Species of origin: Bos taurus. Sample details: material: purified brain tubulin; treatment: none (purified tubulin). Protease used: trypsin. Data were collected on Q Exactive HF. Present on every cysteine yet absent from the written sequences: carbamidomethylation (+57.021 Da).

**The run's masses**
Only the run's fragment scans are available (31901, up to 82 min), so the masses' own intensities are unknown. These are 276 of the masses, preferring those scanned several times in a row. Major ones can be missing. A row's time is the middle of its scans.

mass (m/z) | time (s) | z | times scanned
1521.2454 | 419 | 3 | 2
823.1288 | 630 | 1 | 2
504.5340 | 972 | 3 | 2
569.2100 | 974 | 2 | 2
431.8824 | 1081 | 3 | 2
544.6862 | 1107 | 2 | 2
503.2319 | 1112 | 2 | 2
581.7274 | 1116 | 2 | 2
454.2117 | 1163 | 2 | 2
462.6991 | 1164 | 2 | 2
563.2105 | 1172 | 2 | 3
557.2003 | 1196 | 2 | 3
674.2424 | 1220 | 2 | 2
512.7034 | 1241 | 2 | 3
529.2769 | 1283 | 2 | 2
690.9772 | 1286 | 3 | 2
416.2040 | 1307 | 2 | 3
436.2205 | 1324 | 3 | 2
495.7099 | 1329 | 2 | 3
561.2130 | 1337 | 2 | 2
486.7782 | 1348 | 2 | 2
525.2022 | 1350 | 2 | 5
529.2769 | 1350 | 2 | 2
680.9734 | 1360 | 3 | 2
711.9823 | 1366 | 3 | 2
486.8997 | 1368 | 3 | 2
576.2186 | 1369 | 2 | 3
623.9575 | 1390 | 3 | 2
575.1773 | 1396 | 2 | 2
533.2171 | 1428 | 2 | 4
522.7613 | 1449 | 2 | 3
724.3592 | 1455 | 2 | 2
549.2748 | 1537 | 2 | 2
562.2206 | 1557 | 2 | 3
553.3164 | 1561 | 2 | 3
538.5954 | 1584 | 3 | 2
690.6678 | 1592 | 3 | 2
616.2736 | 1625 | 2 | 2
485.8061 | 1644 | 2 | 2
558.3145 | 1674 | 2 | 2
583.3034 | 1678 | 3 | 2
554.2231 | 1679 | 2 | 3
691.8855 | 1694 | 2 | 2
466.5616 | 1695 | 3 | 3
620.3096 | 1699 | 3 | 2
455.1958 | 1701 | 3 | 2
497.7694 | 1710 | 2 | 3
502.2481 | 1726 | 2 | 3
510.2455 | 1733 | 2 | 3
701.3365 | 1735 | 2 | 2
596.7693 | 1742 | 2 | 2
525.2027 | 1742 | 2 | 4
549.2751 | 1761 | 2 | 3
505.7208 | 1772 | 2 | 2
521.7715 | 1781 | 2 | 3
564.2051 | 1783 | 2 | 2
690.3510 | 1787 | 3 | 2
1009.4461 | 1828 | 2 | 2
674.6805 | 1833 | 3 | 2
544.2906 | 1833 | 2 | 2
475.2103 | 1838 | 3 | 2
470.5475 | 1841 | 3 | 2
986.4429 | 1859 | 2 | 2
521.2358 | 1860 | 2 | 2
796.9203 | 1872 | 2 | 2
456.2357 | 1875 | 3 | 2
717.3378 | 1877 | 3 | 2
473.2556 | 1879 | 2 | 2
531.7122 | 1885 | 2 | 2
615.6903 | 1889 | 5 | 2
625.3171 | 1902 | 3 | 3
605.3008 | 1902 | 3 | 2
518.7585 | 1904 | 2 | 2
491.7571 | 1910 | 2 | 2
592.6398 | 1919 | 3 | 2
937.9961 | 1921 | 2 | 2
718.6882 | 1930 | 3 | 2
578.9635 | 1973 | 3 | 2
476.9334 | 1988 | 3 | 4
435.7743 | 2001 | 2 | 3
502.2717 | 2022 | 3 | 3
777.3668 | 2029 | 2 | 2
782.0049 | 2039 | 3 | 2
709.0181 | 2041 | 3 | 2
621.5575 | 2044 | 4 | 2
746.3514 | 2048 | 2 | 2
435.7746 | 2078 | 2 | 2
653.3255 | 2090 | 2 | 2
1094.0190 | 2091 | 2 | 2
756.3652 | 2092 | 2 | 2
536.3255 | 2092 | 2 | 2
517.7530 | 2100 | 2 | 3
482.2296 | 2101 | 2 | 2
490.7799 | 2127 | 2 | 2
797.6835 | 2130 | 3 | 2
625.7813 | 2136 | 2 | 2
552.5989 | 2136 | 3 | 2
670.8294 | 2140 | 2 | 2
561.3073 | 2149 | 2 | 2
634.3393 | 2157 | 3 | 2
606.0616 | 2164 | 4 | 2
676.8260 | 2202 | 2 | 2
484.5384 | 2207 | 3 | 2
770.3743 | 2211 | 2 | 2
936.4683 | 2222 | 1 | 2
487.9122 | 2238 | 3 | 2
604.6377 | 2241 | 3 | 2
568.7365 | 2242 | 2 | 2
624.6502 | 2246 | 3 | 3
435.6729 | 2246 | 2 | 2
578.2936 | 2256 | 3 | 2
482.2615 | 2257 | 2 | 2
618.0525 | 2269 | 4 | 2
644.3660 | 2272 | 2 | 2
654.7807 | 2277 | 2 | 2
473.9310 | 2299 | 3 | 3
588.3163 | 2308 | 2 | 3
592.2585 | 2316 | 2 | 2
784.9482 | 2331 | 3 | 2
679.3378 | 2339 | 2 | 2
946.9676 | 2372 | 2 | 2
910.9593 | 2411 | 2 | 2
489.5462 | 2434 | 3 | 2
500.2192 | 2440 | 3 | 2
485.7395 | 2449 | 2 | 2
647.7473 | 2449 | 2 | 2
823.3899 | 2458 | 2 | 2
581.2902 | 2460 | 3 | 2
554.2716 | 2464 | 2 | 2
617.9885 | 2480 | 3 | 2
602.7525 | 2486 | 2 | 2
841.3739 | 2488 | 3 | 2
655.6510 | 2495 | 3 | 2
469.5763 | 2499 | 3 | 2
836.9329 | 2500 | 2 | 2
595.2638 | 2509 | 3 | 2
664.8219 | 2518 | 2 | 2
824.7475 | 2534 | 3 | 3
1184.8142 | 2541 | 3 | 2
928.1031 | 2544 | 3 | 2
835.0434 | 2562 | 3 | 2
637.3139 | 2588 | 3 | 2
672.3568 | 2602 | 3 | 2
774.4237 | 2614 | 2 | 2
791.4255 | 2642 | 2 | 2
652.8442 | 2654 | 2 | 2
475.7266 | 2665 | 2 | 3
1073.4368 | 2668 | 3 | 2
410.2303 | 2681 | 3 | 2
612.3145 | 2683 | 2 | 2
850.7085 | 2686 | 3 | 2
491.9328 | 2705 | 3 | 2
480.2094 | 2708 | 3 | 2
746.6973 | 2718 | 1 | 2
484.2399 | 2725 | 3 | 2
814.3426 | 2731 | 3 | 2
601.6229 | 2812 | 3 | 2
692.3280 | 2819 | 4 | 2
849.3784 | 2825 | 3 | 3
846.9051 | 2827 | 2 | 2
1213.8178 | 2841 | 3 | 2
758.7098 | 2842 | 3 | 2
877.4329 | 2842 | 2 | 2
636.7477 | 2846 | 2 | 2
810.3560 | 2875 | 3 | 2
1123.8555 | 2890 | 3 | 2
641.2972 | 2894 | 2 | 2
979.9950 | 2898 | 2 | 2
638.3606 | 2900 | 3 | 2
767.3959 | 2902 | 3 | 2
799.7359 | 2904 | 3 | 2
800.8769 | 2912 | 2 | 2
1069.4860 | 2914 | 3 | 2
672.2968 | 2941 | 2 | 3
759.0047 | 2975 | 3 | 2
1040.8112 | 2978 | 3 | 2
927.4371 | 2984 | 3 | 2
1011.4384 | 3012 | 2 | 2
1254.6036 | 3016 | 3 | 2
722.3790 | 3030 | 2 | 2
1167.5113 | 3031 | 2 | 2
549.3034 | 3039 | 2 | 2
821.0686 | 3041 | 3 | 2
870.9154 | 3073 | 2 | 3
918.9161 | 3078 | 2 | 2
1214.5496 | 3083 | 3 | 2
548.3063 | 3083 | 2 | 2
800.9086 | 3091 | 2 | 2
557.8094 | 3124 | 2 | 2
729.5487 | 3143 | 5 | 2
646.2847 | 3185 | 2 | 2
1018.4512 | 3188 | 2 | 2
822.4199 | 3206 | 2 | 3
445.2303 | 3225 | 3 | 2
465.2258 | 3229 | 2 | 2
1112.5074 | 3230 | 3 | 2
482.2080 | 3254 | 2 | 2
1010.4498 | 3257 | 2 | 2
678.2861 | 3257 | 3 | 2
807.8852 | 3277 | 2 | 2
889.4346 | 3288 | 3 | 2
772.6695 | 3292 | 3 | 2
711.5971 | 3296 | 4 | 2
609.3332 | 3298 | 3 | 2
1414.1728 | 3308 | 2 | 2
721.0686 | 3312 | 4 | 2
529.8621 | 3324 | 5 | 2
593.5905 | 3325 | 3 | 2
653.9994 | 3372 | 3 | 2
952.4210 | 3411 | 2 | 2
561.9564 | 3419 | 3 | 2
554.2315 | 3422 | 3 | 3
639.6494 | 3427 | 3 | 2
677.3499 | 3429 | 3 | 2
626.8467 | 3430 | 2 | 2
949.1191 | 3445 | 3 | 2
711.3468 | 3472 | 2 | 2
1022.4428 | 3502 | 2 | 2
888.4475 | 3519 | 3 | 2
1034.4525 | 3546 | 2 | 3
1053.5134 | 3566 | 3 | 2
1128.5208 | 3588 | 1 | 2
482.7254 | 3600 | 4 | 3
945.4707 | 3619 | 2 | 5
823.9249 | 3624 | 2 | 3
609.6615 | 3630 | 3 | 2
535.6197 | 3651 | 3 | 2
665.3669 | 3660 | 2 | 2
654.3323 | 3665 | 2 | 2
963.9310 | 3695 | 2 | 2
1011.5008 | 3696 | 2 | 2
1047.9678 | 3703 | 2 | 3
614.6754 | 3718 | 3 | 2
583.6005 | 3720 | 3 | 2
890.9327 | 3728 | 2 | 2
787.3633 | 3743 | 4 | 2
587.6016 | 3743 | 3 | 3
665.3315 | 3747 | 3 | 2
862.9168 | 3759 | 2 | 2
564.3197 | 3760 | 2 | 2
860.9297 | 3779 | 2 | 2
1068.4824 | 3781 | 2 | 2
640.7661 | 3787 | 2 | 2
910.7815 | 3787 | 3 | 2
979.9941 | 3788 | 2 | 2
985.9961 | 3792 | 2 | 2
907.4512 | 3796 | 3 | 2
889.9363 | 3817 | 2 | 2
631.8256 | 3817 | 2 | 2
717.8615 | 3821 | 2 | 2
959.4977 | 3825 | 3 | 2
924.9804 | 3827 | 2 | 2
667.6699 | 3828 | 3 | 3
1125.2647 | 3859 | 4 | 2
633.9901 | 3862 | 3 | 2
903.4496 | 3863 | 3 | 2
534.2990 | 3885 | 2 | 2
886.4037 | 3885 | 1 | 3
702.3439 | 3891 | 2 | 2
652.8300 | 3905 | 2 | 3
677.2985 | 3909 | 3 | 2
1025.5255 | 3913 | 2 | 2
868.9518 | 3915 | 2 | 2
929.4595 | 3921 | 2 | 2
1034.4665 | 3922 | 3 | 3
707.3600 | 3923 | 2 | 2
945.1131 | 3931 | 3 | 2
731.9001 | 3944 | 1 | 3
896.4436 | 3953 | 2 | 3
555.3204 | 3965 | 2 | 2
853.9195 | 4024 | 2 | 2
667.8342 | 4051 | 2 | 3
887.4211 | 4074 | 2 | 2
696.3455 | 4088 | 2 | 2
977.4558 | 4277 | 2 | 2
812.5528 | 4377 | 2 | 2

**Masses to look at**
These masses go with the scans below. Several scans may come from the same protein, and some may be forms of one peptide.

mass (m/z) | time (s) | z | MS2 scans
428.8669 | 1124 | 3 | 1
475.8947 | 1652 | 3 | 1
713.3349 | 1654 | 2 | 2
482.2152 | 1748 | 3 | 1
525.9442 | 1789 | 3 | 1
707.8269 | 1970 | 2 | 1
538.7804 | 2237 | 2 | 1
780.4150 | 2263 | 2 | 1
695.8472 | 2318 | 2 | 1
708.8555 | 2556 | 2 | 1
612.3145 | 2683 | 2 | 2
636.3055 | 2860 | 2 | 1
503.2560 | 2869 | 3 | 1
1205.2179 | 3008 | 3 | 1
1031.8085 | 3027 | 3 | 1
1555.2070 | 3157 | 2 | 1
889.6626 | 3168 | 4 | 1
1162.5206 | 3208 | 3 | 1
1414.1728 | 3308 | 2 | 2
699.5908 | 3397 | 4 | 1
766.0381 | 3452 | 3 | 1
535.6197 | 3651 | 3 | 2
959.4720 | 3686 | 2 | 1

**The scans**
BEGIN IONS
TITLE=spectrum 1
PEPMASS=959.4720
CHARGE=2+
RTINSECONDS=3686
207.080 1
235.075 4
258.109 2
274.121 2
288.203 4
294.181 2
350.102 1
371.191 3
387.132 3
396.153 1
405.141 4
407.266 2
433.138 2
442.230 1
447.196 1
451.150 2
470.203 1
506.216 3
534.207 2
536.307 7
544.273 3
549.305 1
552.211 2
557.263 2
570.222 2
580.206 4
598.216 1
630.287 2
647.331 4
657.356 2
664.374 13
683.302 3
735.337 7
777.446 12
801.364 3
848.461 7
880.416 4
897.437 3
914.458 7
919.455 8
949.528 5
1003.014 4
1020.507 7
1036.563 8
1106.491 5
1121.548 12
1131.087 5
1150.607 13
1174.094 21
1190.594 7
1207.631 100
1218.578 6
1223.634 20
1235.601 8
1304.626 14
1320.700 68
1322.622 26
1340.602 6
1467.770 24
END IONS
Assignment: M[Oxidation]SS[Formyl]TFIGNSTAIQELFK
Certainty: 80%
Other contenders: another sequence or form (prob. 20%)
Source protein: Tubulin beta-3 chain (TUBB3, Q2T9S0), if the peptide is right
Marked peaks: 207.080 = a2, 235.075 = b2, 258.109 = QE internal, 294.181 = y2, 350.102 = b3, 371.191 = IQE internal, 407.266 = y3, 433.138 = b4-H2O, 442.230 = AIQE internal, 451.150 = b4, 536.307 = y4, 570.222 = a5, 580.206 = b5-H2O, 598.216 = b5, 647.331 = y5-NH3, 664.374 = y5, 777.446 = y6, 949.528 = y8, 1036.563 = y9, 1150.607 = y10, 1190.594 = y11-NH3, 1207.631 = y11, 1320.700 = y12, 1467.770 = y13

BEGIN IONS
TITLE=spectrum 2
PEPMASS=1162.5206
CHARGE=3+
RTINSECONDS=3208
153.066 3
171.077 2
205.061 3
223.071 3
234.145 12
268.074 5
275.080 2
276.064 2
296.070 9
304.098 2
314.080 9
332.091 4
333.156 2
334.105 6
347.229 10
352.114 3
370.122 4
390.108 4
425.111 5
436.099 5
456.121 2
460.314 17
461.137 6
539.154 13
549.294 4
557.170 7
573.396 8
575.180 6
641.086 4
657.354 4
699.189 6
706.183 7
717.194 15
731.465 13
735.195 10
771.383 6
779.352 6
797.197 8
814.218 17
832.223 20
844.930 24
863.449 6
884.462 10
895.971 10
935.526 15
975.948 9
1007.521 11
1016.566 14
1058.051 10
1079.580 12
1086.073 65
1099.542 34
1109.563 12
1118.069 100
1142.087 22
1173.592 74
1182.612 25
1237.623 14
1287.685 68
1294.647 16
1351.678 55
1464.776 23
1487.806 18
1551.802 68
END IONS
Assignment: [Acetyl]-ECENCDCLQGFQLTHSLGGGTGSGM[Oxidation]GTLLISK
Certainty: 85%
Other contenders: another sequence or form (prob. 15%)
Source protein: Tubulin beta-3 chain (TUBB3, Q2T9S0)
Marked peaks: 234.145 = y2, 275.080 = NC internal, 276.064 = CD internal, 304.098 = a2, 314.080 = b2-H2O, 332.091 = b2, 333.156 = QGF internal, 347.229 = y3, 390.108 = NCD internal, 436.099 = CDC internal, 460.314 = y4, 461.137 = b3, 557.170 = b4-H2O, 573.396 = y5, 575.180 = b4, 717.194 = b5-H2O, 731.465 = y7, 735.195 = b5, 832.223 = b6-H2O, 844.930 = y18 2+, 935.526 = y9, 1007.521 = y21-NH3 2+, 1079.580 = y11, 1086.073 = y23-CH4SO 2+, 1109.563 = y23-NH3 2+, 1118.069 = y23 2+, 1173.592 = y24-NH3 2+, 1237.623 = y13, 1287.685 = y15-CH4SO, 1294.647 = y14, 1351.678 = y15, 1464.776 = y16, 1487.806 = y17-CH4SO, 1551.802 = y17

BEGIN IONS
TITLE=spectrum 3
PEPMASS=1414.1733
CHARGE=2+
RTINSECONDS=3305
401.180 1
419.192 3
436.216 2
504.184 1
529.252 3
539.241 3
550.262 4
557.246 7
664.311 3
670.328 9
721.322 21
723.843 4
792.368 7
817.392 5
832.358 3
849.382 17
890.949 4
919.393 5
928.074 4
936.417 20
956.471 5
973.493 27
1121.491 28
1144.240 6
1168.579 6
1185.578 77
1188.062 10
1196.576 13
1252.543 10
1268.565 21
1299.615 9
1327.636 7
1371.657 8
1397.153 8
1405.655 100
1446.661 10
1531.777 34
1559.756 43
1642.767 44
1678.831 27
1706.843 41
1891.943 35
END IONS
Assignment: SGAFGHLFRPDNFIFGQSGAGNNW[Dioxidation]AK
Certainty: 90%
Source protein: Tubulin beta-3 chain (TUBB3, Q2T9S0)
Marked peaks: 419.192 = y3-NH3, 436.216 = y3, 504.184 = GNNW[Dioxidation] internal, 529.252 = a6, 539.241 = b6-H2O, 550.262 = y4, 557.246 = b6, 664.311 = y5, 670.328 = b7, 721.322 = y6, 723.843 = b13 2+, 792.368 = y7, 817.392 = b8, 832.358 = y8-NH3, 849.382 = y8, 919.393 = y9-NH3, 936.417 = y9, 956.471 = b9-NH3, 973.493 = b9, 1121.491 = y11, 1185.578 = b11, 1188.062 = b23-NH3 2+, 1196.576 = b23 2+, 1268.565 = y12, 1299.615 = b12, 1405.655 = prec-NH3 2+, 1531.777 = a14, 1559.756 = b14, 1642.767 = y15, 1706.843 = b15, 1891.943 = b17

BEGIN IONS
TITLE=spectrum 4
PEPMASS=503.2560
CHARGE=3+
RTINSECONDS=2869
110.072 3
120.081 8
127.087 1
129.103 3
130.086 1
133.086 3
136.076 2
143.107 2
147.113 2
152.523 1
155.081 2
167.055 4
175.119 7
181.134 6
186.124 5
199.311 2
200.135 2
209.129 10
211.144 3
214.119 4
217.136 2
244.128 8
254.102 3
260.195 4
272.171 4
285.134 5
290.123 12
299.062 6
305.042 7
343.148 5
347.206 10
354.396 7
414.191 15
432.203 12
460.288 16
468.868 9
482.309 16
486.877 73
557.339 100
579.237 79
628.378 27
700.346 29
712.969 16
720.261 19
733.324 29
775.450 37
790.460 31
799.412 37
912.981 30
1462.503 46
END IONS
Assignment: HFFM[Oxidation]PGFAPLTAR
Certainty: 99%
Source protein: Tubulin beta-3 chain (TUBB3, Q2T9S0) (or a close relative)
Marked peaks: 110.072 = imm(H), 120.081 = imm(F), 127.087 = PG-CO internal, 155.081 = PG internal, 175.119 = y1, 211.144 = PL internal, 285.134 = b2, 290.123 = b4 2+, 347.206 = y3, 414.191 = b3-H2O, 432.203 = b3, 460.288 = y4, 557.339 = y5, 579.237 = b4, 628.378 = y6, 775.450 = y7

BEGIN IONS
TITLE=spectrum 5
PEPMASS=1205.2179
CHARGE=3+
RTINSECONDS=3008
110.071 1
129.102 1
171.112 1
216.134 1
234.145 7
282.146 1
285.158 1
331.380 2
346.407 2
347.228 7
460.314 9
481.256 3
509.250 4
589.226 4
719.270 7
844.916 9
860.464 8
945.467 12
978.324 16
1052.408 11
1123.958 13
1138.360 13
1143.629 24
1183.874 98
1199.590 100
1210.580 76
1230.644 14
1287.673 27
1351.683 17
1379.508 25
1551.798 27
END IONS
Assignment: [Acetyl]-KECENCDCLQGFQLTHSLGGGTGSGM[Oxidation]GTLLISK
Certainty: 40%
Other contenders: another sequence or form (prob. 60%)
Source protein: Tubulin beta-3 chain (TUBB3, Q2T9S0), if the peptide is right
Marked peaks: 110.071 = imm(H), 129.102 = y1-H2O, 171.112 = b1, 216.134 = y2-H2O, 234.145 = y2, 282.146 = b2-H2O, 285.158 = LGGG internal, 347.228 = y3, 460.314 = y4, 589.226 = b4, 978.324 = b7, 1138.360 = b8, 1351.683 = y15, 1379.508 = b10, 1551.798 = y17

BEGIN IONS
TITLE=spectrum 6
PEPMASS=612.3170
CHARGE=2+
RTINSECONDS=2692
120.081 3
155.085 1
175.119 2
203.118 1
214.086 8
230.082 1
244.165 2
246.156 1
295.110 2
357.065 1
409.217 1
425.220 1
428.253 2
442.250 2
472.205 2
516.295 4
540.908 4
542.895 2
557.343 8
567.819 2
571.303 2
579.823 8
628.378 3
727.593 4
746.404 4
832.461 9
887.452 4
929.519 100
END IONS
Relative to scan 4, the neutral mass is about 284.13 Da lighter. The peaks in common include scan 4's y1, y5 and y6. Shifted by that mass: scan 4's b4 to 295.110 (b2 here).
Assignment: FM[Oxidation]PGFAPLTAR
Certainty: 99%
Source protein: Tubulin beta-3 chain (TUBB3, Q2T9S0) (or a close relative)
Marked peaks: 120.081 = imm(F), 175.119 = y1, 246.156 = y2, 295.110 = b2, 557.343 = y5, 628.378 = y6, 832.461 = y8, 929.519 = y9

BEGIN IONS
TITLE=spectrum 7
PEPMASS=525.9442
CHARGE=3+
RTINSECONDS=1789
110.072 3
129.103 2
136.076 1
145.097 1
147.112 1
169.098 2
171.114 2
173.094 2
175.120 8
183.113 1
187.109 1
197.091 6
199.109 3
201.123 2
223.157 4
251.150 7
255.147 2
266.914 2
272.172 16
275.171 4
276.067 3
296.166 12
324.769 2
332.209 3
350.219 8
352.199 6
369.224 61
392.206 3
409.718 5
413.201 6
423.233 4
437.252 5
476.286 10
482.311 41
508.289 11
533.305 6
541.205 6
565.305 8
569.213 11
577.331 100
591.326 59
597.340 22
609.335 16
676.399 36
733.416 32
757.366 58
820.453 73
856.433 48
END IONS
Assignment: HLVSATM[Oxidation]SGVTTSLR
Certainty: 99%
Source protein: Tubulin beta-3 chain (TUBB3, Q2T9S0) (or a close relative)
Marked peaks: 110.072 = imm(H), 145.097 = AT-CO internal, 169.098 = VS-H2O internal, 173.094 = AT internal, 175.120 = y1, 183.113 = VT-H2O internal, 187.109 = VS internal, 201.123 = VT internal, 223.157 = a2, 251.150 = b2, 296.166 = b6-H2O 2+, 332.209 = b3-H2O, 350.219 = b3, 413.201 = b8-H2O 2+, 437.252 = b4, 476.286 = y4, 508.289 = b5, 577.331 = y5, 591.326 = b6-H2O, 609.335 = b6, 676.399 = y6, 733.416 = y7, 820.453 = y8

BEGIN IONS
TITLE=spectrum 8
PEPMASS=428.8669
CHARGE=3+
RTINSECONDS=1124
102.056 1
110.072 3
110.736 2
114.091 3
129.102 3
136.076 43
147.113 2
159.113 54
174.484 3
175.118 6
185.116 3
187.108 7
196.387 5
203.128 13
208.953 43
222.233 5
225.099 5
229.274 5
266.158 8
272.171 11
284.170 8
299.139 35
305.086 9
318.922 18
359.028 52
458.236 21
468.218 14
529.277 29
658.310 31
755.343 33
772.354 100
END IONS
Assignment: SVYYNEASSHK
Certainty: 99%
Source protein: Tubulin beta-3 chain (TUBB3, Q2T9S0)
Marked peaks: 102.056 = imm(E), 110.072 = imm(H), 129.102 = y1-H2O, 136.076 = imm(Y), 147.113 = y1, 159.113 = a2, 187.108 = b2, 225.099 = SH internal, 284.170 = y2, 458.236 = y4, 468.218 = y8 2+, 529.277 = y5, 658.310 = y6, 755.343 = y7-NH3, 772.354 = y7

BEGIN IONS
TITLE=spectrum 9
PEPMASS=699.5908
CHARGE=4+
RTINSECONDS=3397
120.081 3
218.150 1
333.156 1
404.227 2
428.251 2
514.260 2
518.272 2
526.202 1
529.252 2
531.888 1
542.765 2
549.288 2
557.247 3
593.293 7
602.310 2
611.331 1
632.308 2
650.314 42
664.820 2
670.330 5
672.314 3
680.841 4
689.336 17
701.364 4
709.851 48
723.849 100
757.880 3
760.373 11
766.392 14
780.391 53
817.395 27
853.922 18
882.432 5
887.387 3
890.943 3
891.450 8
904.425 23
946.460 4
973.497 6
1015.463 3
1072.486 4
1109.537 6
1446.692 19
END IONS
Against scan 3, this peptide measures about 32.00 Da lighter. The peaks in common include that scan's b6, b7, b8, b9 and b13 2+. Moved by the same mass: scan 3's y3 to 404.227, y4 to 518.272, y5 to 632.308, y6 to 689.336, y7 to 760.373.
Assignment: SGAFGHLFRPDNFIFGQSGAGNNWAK
Certainty: 99%
Source protein: Tubulin beta-3 chain (TUBB3, Q2T9S0)
Marked peaks: 120.081 = imm(F), 218.150 = y2, 333.156 = FGQ internal, 404.227 = y3, 518.272 = y4, 529.252 = a6, 557.247 = b6, 593.293 = b11 2+, 632.308 = y5, 650.314 = b12 2+, 670.330 = b7, 672.314 = y6-NH3, 689.336 = y6, 723.849 = b13 2+, 760.373 = y7, 780.391 = b14 2+, 817.395 = b8, 853.922 = b15 2+, 882.432 = b16 2+, 904.425 = y9, 946.460 = b17 2+, 973.497 = b9, 1015.463 = y10-NH3, 1072.486 = y11-NH3, 1446.692 = b13

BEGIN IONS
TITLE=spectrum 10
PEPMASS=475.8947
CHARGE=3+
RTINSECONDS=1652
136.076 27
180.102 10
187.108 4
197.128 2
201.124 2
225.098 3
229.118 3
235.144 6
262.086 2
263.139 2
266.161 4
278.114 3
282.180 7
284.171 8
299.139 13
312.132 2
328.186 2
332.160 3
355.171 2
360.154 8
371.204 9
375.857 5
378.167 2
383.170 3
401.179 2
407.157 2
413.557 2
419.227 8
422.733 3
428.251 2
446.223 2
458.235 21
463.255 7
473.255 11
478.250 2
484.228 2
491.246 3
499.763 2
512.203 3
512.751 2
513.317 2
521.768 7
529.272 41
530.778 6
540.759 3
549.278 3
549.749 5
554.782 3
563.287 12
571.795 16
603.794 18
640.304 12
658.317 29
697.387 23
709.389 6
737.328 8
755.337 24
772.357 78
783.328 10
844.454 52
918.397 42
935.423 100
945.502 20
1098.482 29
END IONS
Relative to scan 8, this peptide measures about 141.08 Da heavier. Shared peaks include scan 8's y2, y4, y5, y6 and y7. Moved by the same mass: that scan's b2 to 328.186 (b3 here).
Assignment: [Formyl]-ISVYYNEASSHK
Certainty: 65%
Other contenders: IS[Formyl]VYYNEASSHK (prob. 20%)
Source protein: Tubulin beta-3 chain (TUBB3, Q2T9S0)
Marked peaks (first sequence): 136.076 = imm(Y), 187.108 = SV internal, 201.124 = a2, 225.098 = SH internal, 229.118 = b2, 235.144 = VY-CO internal, 263.139 = VY internal, 266.161 = y2-H2O, 278.114 = YN internal, 284.171 = y2, 312.132 = SSH internal, 328.186 = b3, 371.204 = y3, 378.167 = y7-NH3 2+, 407.157 = YNE internal, 458.235 = y4, 463.255 = a4, 491.246 = b4, 529.272 = y5, 549.749 = y9 2+, 640.304 = y6-H2O, 658.317 = y6, 755.337 = y7-NH3, 772.357 = y7, 918.397 = y8-NH3, 935.423 = y8, 1098.482 = y9

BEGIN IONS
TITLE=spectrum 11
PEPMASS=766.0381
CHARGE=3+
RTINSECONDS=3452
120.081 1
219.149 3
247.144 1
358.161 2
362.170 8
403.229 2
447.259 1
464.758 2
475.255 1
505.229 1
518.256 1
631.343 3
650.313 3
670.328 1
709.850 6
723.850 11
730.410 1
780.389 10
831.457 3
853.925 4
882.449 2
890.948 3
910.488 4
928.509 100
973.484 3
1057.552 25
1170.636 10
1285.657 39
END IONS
Against scan 9, this peptide measures about 499.24 Da lighter. Recurring here: scan 9's b7, b9, b12 2+, b13 2+, b14 2+ and b15 2+.
Assignment: SGAFGHLFRPDNFIFGQSGAGN
Certainty: 90%
Source protein: Tubulin beta-3 chain (TUBB3, Q2T9S0)
Marked peaks: 120.081 = imm(F), 650.313 = b12 2+, 670.328 = b7, 723.850 = b13 2+, 780.389 = b14 2+, 853.925 = b15 2+, 973.484 = b9

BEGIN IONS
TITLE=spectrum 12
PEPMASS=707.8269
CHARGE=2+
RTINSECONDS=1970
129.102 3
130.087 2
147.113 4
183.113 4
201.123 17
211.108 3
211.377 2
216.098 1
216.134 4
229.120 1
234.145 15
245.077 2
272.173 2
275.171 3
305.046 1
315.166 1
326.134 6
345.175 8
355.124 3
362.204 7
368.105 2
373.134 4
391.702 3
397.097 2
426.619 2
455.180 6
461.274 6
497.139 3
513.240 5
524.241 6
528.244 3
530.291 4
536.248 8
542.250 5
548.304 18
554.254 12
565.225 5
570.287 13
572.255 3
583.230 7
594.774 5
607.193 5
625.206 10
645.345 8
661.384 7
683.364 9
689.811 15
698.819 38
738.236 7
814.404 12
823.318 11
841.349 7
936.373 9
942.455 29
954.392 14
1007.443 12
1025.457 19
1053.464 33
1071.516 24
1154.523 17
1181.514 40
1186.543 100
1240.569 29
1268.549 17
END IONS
Assignment: no confident match

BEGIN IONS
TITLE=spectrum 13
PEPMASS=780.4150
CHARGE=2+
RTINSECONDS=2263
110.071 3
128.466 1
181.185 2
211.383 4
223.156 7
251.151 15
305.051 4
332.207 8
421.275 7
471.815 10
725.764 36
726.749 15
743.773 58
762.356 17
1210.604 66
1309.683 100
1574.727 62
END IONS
Assignment: HLVSATMSGVTTSLR
Certainty: 60%
Other contenders: another sequence or form (prob. 40%)
Source protein: Tubulin beta-3 chain (TUBB3, Q2T9S0) (or a close relative), if the peptide is right
Marked peaks: 110.071 = imm(H), 223.156 = a2, 251.151 = b2, 332.207 = b3-H2O, 1210.604 = y12, 1309.683 = y13

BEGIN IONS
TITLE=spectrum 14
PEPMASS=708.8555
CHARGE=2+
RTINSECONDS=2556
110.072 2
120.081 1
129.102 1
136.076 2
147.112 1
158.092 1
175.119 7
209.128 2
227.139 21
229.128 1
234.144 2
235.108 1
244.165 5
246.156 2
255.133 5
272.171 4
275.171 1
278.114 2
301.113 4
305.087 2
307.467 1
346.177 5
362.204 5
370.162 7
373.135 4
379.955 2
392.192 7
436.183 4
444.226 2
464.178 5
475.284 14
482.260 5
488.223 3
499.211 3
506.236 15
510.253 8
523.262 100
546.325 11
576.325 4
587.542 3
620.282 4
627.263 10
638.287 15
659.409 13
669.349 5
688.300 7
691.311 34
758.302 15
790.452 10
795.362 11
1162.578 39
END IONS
Assignment: [Delta:H(2)C(2)]-EVDEQMLAIQSK
Certainty: 90%
Source protein: Tubulin beta-3 chain (TUBB3, Q2T9S0)
Marked peaks: 129.102 = y1-H2O, 147.112 = y1, 227.139 = a2, 234.144 = y2, 255.133 = b2, 362.204 = y3, 370.162 = b3, 373.135 = DEQ internal, 444.226 = QMLA internal, 475.284 = y4, 546.325 = y5, 627.263 = b5, 659.409 = y6, 758.302 = b6, 790.452 = y7, 1162.578 = y10

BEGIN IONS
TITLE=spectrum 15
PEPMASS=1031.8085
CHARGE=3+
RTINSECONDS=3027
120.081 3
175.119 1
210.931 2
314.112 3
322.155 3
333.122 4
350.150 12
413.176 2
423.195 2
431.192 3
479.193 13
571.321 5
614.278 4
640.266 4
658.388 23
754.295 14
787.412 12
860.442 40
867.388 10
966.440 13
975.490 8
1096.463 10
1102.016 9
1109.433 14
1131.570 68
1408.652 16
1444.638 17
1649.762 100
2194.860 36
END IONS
Assignment: FW[Oxidation]EVISDEHGIDPSGNYVGDSDLQLER
Certainty: 40%
Other contenders: another sequence or form (prob. 60%)
Source protein: Tubulin beta-3 chain (TUBB3, Q2T9S0), if the peptide is right
Marked peaks: 120.081 = imm(F), 175.119 = y1, 322.155 = a2, 350.150 = b2, 423.195 = HGID internal, 431.192 = W[Oxidation]EV internal, 479.193 = b3, 658.388 = y5, 860.442 = y7, 975.490 = y8, 1131.570 = y10, 1408.652 = y12, 1444.638 = b12, 1649.762 = y15

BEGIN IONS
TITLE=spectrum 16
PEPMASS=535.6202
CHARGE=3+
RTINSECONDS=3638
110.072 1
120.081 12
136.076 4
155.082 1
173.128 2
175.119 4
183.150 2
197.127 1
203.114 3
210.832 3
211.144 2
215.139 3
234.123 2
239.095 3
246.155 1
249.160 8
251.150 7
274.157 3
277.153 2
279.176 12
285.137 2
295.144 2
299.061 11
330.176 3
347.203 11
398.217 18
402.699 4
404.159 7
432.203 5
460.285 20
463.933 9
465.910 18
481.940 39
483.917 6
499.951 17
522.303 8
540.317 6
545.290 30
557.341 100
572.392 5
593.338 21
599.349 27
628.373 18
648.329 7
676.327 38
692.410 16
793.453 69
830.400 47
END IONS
Compared with scan 4, this peptide measures about 97.09 Da heavier. Shared peaks include scan 4's y1, y3, y4, y5 and y6. Shifted by that mass: scan 4's b4 to 676.327 (b5 here).
Assignment: LHFFMPGFAPLTAR
Certainty: 99%
Source protein: Tubulin beta-3 chain (TUBB3, Q2T9S0) (or a close relative)
Marked peaks: 110.072 = imm(H), 120.081 = imm(F), 155.082 = PG internal, 175.119 = y1, 183.150 = PL-CO internal, 197.127 = LT-H2O internal, 211.144 = PL internal, 215.139 = LT internal, 246.155 = y2, 251.150 = b2, 279.176 = y5 2+, 295.144 = FF internal, 330.176 = y3-NH3, 347.203 = y3, 398.217 = b3, 432.203 = HFF internal, 460.285 = y4, 540.317 = y5-NH3, 545.290 = b4, 557.341 = y5, 628.373 = y6, 648.329 = a5, 676.327 = b5, 830.400 = b7

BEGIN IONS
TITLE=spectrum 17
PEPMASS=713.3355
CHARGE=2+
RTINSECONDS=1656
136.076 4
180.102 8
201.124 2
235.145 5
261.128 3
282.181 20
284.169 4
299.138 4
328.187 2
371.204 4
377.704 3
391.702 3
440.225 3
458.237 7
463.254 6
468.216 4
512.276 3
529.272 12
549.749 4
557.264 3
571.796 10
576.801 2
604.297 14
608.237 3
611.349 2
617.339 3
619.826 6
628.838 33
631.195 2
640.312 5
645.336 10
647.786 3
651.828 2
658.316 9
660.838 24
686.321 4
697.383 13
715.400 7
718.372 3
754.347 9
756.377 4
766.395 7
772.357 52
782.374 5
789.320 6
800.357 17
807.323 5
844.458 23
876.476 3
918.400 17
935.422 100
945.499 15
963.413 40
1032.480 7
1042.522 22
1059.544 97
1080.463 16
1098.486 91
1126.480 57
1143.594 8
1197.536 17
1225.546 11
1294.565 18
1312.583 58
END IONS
Assignment: IS[Formyl]VYYNEASSHK
Certainty: 40%
Other contenders: [Formyl]-ISVYYNEASSHK (prob. 5%); another sequence or form (prob. 55%)
Source protein: Tubulin beta-3 chain (TUBB3, Q2T9S0), if the peptide is right
Marked peaks (first sequence): 136.076 = imm(Y), 201.124 = a2, 284.169 = y2, 328.187 = b3, 371.204 = y3, 440.225 = y4-H2O, 458.237 = y4, 468.216 = y8 2+, 529.272 = y5, 549.749 = y9 2+, 640.312 = y6-H2O, 647.786 = y11-H2O 2+, 658.316 = y6, 754.347 = y7-H2O, 772.357 = y7, 918.400 = y8-NH3, 935.422 = y8, 1080.463 = y9-H2O, 1098.486 = y9, 1294.565 = y11-H2O, 1312.583 = y11

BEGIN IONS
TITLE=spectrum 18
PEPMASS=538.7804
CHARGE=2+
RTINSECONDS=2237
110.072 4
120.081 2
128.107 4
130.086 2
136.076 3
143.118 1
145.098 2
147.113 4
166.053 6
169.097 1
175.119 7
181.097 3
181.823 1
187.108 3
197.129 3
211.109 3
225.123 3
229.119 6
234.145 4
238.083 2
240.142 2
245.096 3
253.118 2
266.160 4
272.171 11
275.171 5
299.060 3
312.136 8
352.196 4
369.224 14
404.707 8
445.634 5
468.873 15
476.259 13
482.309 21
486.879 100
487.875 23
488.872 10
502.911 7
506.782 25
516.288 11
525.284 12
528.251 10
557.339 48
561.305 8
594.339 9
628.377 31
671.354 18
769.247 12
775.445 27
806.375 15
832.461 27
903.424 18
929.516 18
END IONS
Against scan 6, this peptide measures about 147.07 Da lighter. Recurring here: scan 6's y1, y5, y6, y8 and y9.
Assignment: M[Oxidation]PGFAPLTAR
Certainty: 95%
Source protein: Tubulin beta-3 chain (TUBB3, Q2T9S0) (or a close relative)
Marked peaks: 120.081 = imm(F), 175.119 = y1, 181.097 = b2-CH4SO, 245.096 = b2, 506.782 = prec-CH4SO 2+, 557.339 = y5, 628.377 = y6, 775.445 = y7, 832.461 = y8, 929.516 = y9

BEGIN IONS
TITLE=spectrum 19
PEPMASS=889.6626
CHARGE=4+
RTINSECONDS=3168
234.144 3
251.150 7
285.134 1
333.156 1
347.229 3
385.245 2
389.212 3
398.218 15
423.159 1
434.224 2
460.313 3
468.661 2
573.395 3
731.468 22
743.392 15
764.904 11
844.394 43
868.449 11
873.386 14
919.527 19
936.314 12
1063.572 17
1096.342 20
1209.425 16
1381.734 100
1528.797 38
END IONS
Relative to scan 2, this peptide measures about 70.08 Da heavier. The peaks in common include that scan's y2, y3, y4, y5 and y7.
Assignment: KECENCDCLQGFQLTHSLGGGTGSGMGTLLISK
Certainty: 90%
Source protein: Tubulin beta-3 chain (TUBB3, Q2T9S0)
Marked peaks: 234.144 = y2, 333.156 = QGF internal, 347.229 = y3, 385.245 = GTLL internal, 460.313 = y4, 468.661 = b7 2+, 573.395 = y5, 731.468 = y7, 919.527 = y9, 936.314 = b7, 1063.572 = y11, 1096.342 = b8, 1209.425 = b9

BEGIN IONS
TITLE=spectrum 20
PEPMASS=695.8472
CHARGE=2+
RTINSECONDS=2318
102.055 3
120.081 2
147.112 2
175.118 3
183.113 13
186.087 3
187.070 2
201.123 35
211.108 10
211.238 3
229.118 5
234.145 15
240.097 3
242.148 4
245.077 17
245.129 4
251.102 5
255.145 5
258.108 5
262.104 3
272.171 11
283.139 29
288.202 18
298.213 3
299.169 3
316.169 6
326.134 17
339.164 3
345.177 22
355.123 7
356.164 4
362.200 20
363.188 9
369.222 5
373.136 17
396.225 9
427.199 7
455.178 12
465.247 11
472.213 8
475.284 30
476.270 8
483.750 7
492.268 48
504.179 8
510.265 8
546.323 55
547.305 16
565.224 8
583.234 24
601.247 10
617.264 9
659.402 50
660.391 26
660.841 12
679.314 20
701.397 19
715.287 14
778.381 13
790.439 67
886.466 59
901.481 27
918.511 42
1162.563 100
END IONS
Relative to scan 14, this peptide measures about 26.02 Da lighter. Shared peaks include scan 14's y1, y2, y3, y4, y5, y6, y7 and y10. Shifted by that mass: scan 14's b2 to 229.118, b5 to 601.247.
Assignment: EVDEQMLAIQSK
Certainty: 99%
Source protein: Tubulin beta-3 chain (TUBB3, Q2T9S0)
Marked peaks: 102.055 = a1, 147.112 = y1, 201.123 = a2, 211.108 = b2-H2O, 229.118 = b2, 234.145 = y2, 240.097 = EQ-H2O internal, 242.148 = IQ internal, 245.077 = DE internal, 258.108 = EQ internal, 298.213 = LAI internal, 316.169 = MLA internal, 326.134 = b3-H2O, 345.177 = y3-NH3, 355.123 = DEQ-H2O internal, 362.200 = y3, 373.136 = DEQ internal, 455.178 = b4-H2O, 475.284 = y4, 546.323 = y5, 583.234 = b5-H2O, 601.247 = b5, 659.402 = y6, 790.439 = y7, 901.481 = y8-NH3, 918.511 = y8, 1162.563 = y10

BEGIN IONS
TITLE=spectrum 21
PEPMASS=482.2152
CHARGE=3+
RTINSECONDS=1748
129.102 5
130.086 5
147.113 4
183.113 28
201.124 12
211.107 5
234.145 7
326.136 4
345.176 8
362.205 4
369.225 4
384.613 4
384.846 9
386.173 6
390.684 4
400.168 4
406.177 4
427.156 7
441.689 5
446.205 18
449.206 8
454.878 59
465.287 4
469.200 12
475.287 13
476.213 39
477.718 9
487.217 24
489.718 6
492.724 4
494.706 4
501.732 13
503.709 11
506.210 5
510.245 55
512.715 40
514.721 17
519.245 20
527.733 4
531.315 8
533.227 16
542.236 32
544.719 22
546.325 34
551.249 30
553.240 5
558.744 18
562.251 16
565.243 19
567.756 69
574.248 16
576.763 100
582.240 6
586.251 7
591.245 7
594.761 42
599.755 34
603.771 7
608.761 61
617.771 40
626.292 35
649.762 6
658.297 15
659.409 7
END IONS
Compared with scan 20, this peptide measures about 53.94 Da heavier. The peaks in common include scan 20's y1, y2, y3, y4, y5 and y6.
Assignment: EVDEQM[Oxidation]LAIQSK with a calcium ion in place of two protons (+37.947 Da); the site is not settled
Certainty: 90%
Source protein: Tubulin beta-3 chain (TUBB3, Q2T9S0)
Marked peaks: 129.102 = y1-H2O, 130.086 = y1-NH3, 147.113 = y1, 201.124 = a2, 211.107 = b2-H2O, 234.145 = y2, 326.136 = b3-H2O, 345.176 = y3-NH3, 362.205 = y3, 406.177 = y10 3+, 475.287 = y4, 476.213 = prec-H2O 3+, 546.325 = y5, 551.249 = y9 2+, 576.763 = y10-CH4SO 2+, 599.755 = y10-H2O 2+, 608.761 = y10 2+, 658.297 = y11 2+, 659.409 = y6

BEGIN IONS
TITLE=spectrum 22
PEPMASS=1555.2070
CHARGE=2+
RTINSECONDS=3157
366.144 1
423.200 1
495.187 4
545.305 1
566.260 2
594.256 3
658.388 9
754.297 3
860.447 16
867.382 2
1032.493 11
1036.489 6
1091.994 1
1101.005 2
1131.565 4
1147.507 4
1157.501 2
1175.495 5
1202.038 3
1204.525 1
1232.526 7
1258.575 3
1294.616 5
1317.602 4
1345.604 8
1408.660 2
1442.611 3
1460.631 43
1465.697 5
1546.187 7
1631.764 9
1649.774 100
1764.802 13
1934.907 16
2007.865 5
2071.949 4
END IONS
Assignment: FW[Dioxidation]EVISDEHGIDPSGNYVGDSDLQLER
Certainty: 90%
Source protein: Tubulin beta-3 chain (TUBB3, Q2T9S0)
Marked peaks: 366.144 = b2, 423.200 = HGID internal, 495.187 = b3, 545.305 = y4, 566.260 = a4, 594.256 = b4, 658.388 = y5, 860.447 = y7, 1032.493 = y9, 1036.489 = y19 2+, 1091.994 = y20-H2O 2+, 1101.005 = y20 2+, 1131.565 = y10, 1147.507 = a9, 1175.495 = b9, 1202.038 = y22 2+, 1204.525 = a10, 1232.526 = b10, 1258.575 = y23 2+, 1294.616 = y11, 1317.602 = a11, 1345.604 = b11, 1408.660 = y12, 1442.611 = b12-H2O, 1460.631 = b12, 1465.697 = y13, 1546.187 = prec-H2O 2+, 1631.764 = y15-H2O, 1649.774 = y15, 1764.802 = y16, 1934.907 = y18, 2071.949 = y19

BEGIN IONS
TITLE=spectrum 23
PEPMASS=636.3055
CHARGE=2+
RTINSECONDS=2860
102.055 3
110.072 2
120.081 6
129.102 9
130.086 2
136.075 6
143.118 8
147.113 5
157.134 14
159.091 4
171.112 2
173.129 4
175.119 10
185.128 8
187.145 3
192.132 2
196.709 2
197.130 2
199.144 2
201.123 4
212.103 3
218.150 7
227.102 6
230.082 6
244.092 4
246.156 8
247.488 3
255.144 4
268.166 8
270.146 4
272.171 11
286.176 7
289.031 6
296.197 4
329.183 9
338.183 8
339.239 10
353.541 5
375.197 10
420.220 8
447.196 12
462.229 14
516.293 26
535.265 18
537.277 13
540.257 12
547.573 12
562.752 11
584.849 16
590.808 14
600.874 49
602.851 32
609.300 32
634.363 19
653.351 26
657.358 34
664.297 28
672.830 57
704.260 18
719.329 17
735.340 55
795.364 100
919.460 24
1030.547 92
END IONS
Assignment: no confident match

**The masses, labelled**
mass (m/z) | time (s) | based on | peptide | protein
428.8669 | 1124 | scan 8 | SVYYNEASSHK | TUBB3
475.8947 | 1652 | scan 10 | [Formyl]-ISVYYNEASSHK (site uncertain) | TUBB3
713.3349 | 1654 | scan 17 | IS[Formyl]VYYNEASSHK (only a guess) | TUBB3, if the peptide is right
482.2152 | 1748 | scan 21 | EVDEQM[Oxidation]LAIQSK with a calcium ion in place of two protons (+37.947 Da) (unlocalised) | TUBB3
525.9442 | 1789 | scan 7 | HLVSATM[Oxidation]SGVTTSLR | TUBB3 (or a close relative)
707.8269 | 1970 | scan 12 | unknown | -
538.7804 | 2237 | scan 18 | M[Oxidation]PGFAPLTAR | TUBB3 (or a close relative)
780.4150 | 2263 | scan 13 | HLVSATMSGVTTSLR (uncertain) | TUBB3 (or a close relative), if the peptide is right
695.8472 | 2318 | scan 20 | EVDEQMLAIQSK | TUBB3
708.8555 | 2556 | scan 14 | [Delta:H(2)C(2)]-EVDEQMLAIQSK | TUBB3
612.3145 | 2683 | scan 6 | FM[Oxidation]PGFAPLTAR | TUBB3 (or a close relative)
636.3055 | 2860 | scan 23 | unknown | -
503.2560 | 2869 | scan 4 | HFFM[Oxidation]PGFAPLTAR | TUBB3 (or a close relative)
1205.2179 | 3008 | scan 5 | [Acetyl]-KECENCDCLQGFQLTHSLGGGTGSGM[Oxidation]GTLLISK (only a guess) | TUBB3, if the peptide is right
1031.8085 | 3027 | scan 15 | FW[Oxidation]EVISDEHGIDPSGNYVGDSDLQLER (only a guess) | TUBB3, if the peptide is right
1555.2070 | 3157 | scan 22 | FW[Dioxidation]EVISDEHGIDPSGNYVGDSDLQLER | TUBB3
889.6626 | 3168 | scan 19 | KECENCDCLQGFQLTHSLGGGTGSGMGTLLISK | TUBB3
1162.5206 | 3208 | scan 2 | [Acetyl]-ECENCDCLQGFQLTHSLGGGTGSGM[Oxidation]GTLLISK | TUBB3
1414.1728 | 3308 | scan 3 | SGAFGHLFRPDNFIFGQSGAGNNW[Dioxidation]AK | TUBB3
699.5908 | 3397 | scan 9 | SGAFGHLFRPDNFIFGQSGAGNNWAK | TUBB3
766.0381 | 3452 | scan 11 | SGAFGHLFRPDNFIFGQSGAGN | TUBB3
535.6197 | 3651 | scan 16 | LHFFMPGFAPLTAR | TUBB3 (or a close relative)
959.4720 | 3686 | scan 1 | M[Oxidation]SS[Formyl]TFIGNSTAIQELFK (uncertain) | TUBB3, if the peptide is right

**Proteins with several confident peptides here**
- Scans 2, 3, 4, 6, 7, 8, 9, 10, 11, 14, 16, 18, 19, 20, 21 and 22: 13 peptides of Tubulin beta-3 chain (TUBB3, Q2T9S0). These scans cover residues 20-58, 78-103, 122-154, 227-241, 263-276 and 325-336 of its 450 residues. 5 of the peptides could also come from a close relative. Scans 1, 5, 13, 15 and 17 may belong here too.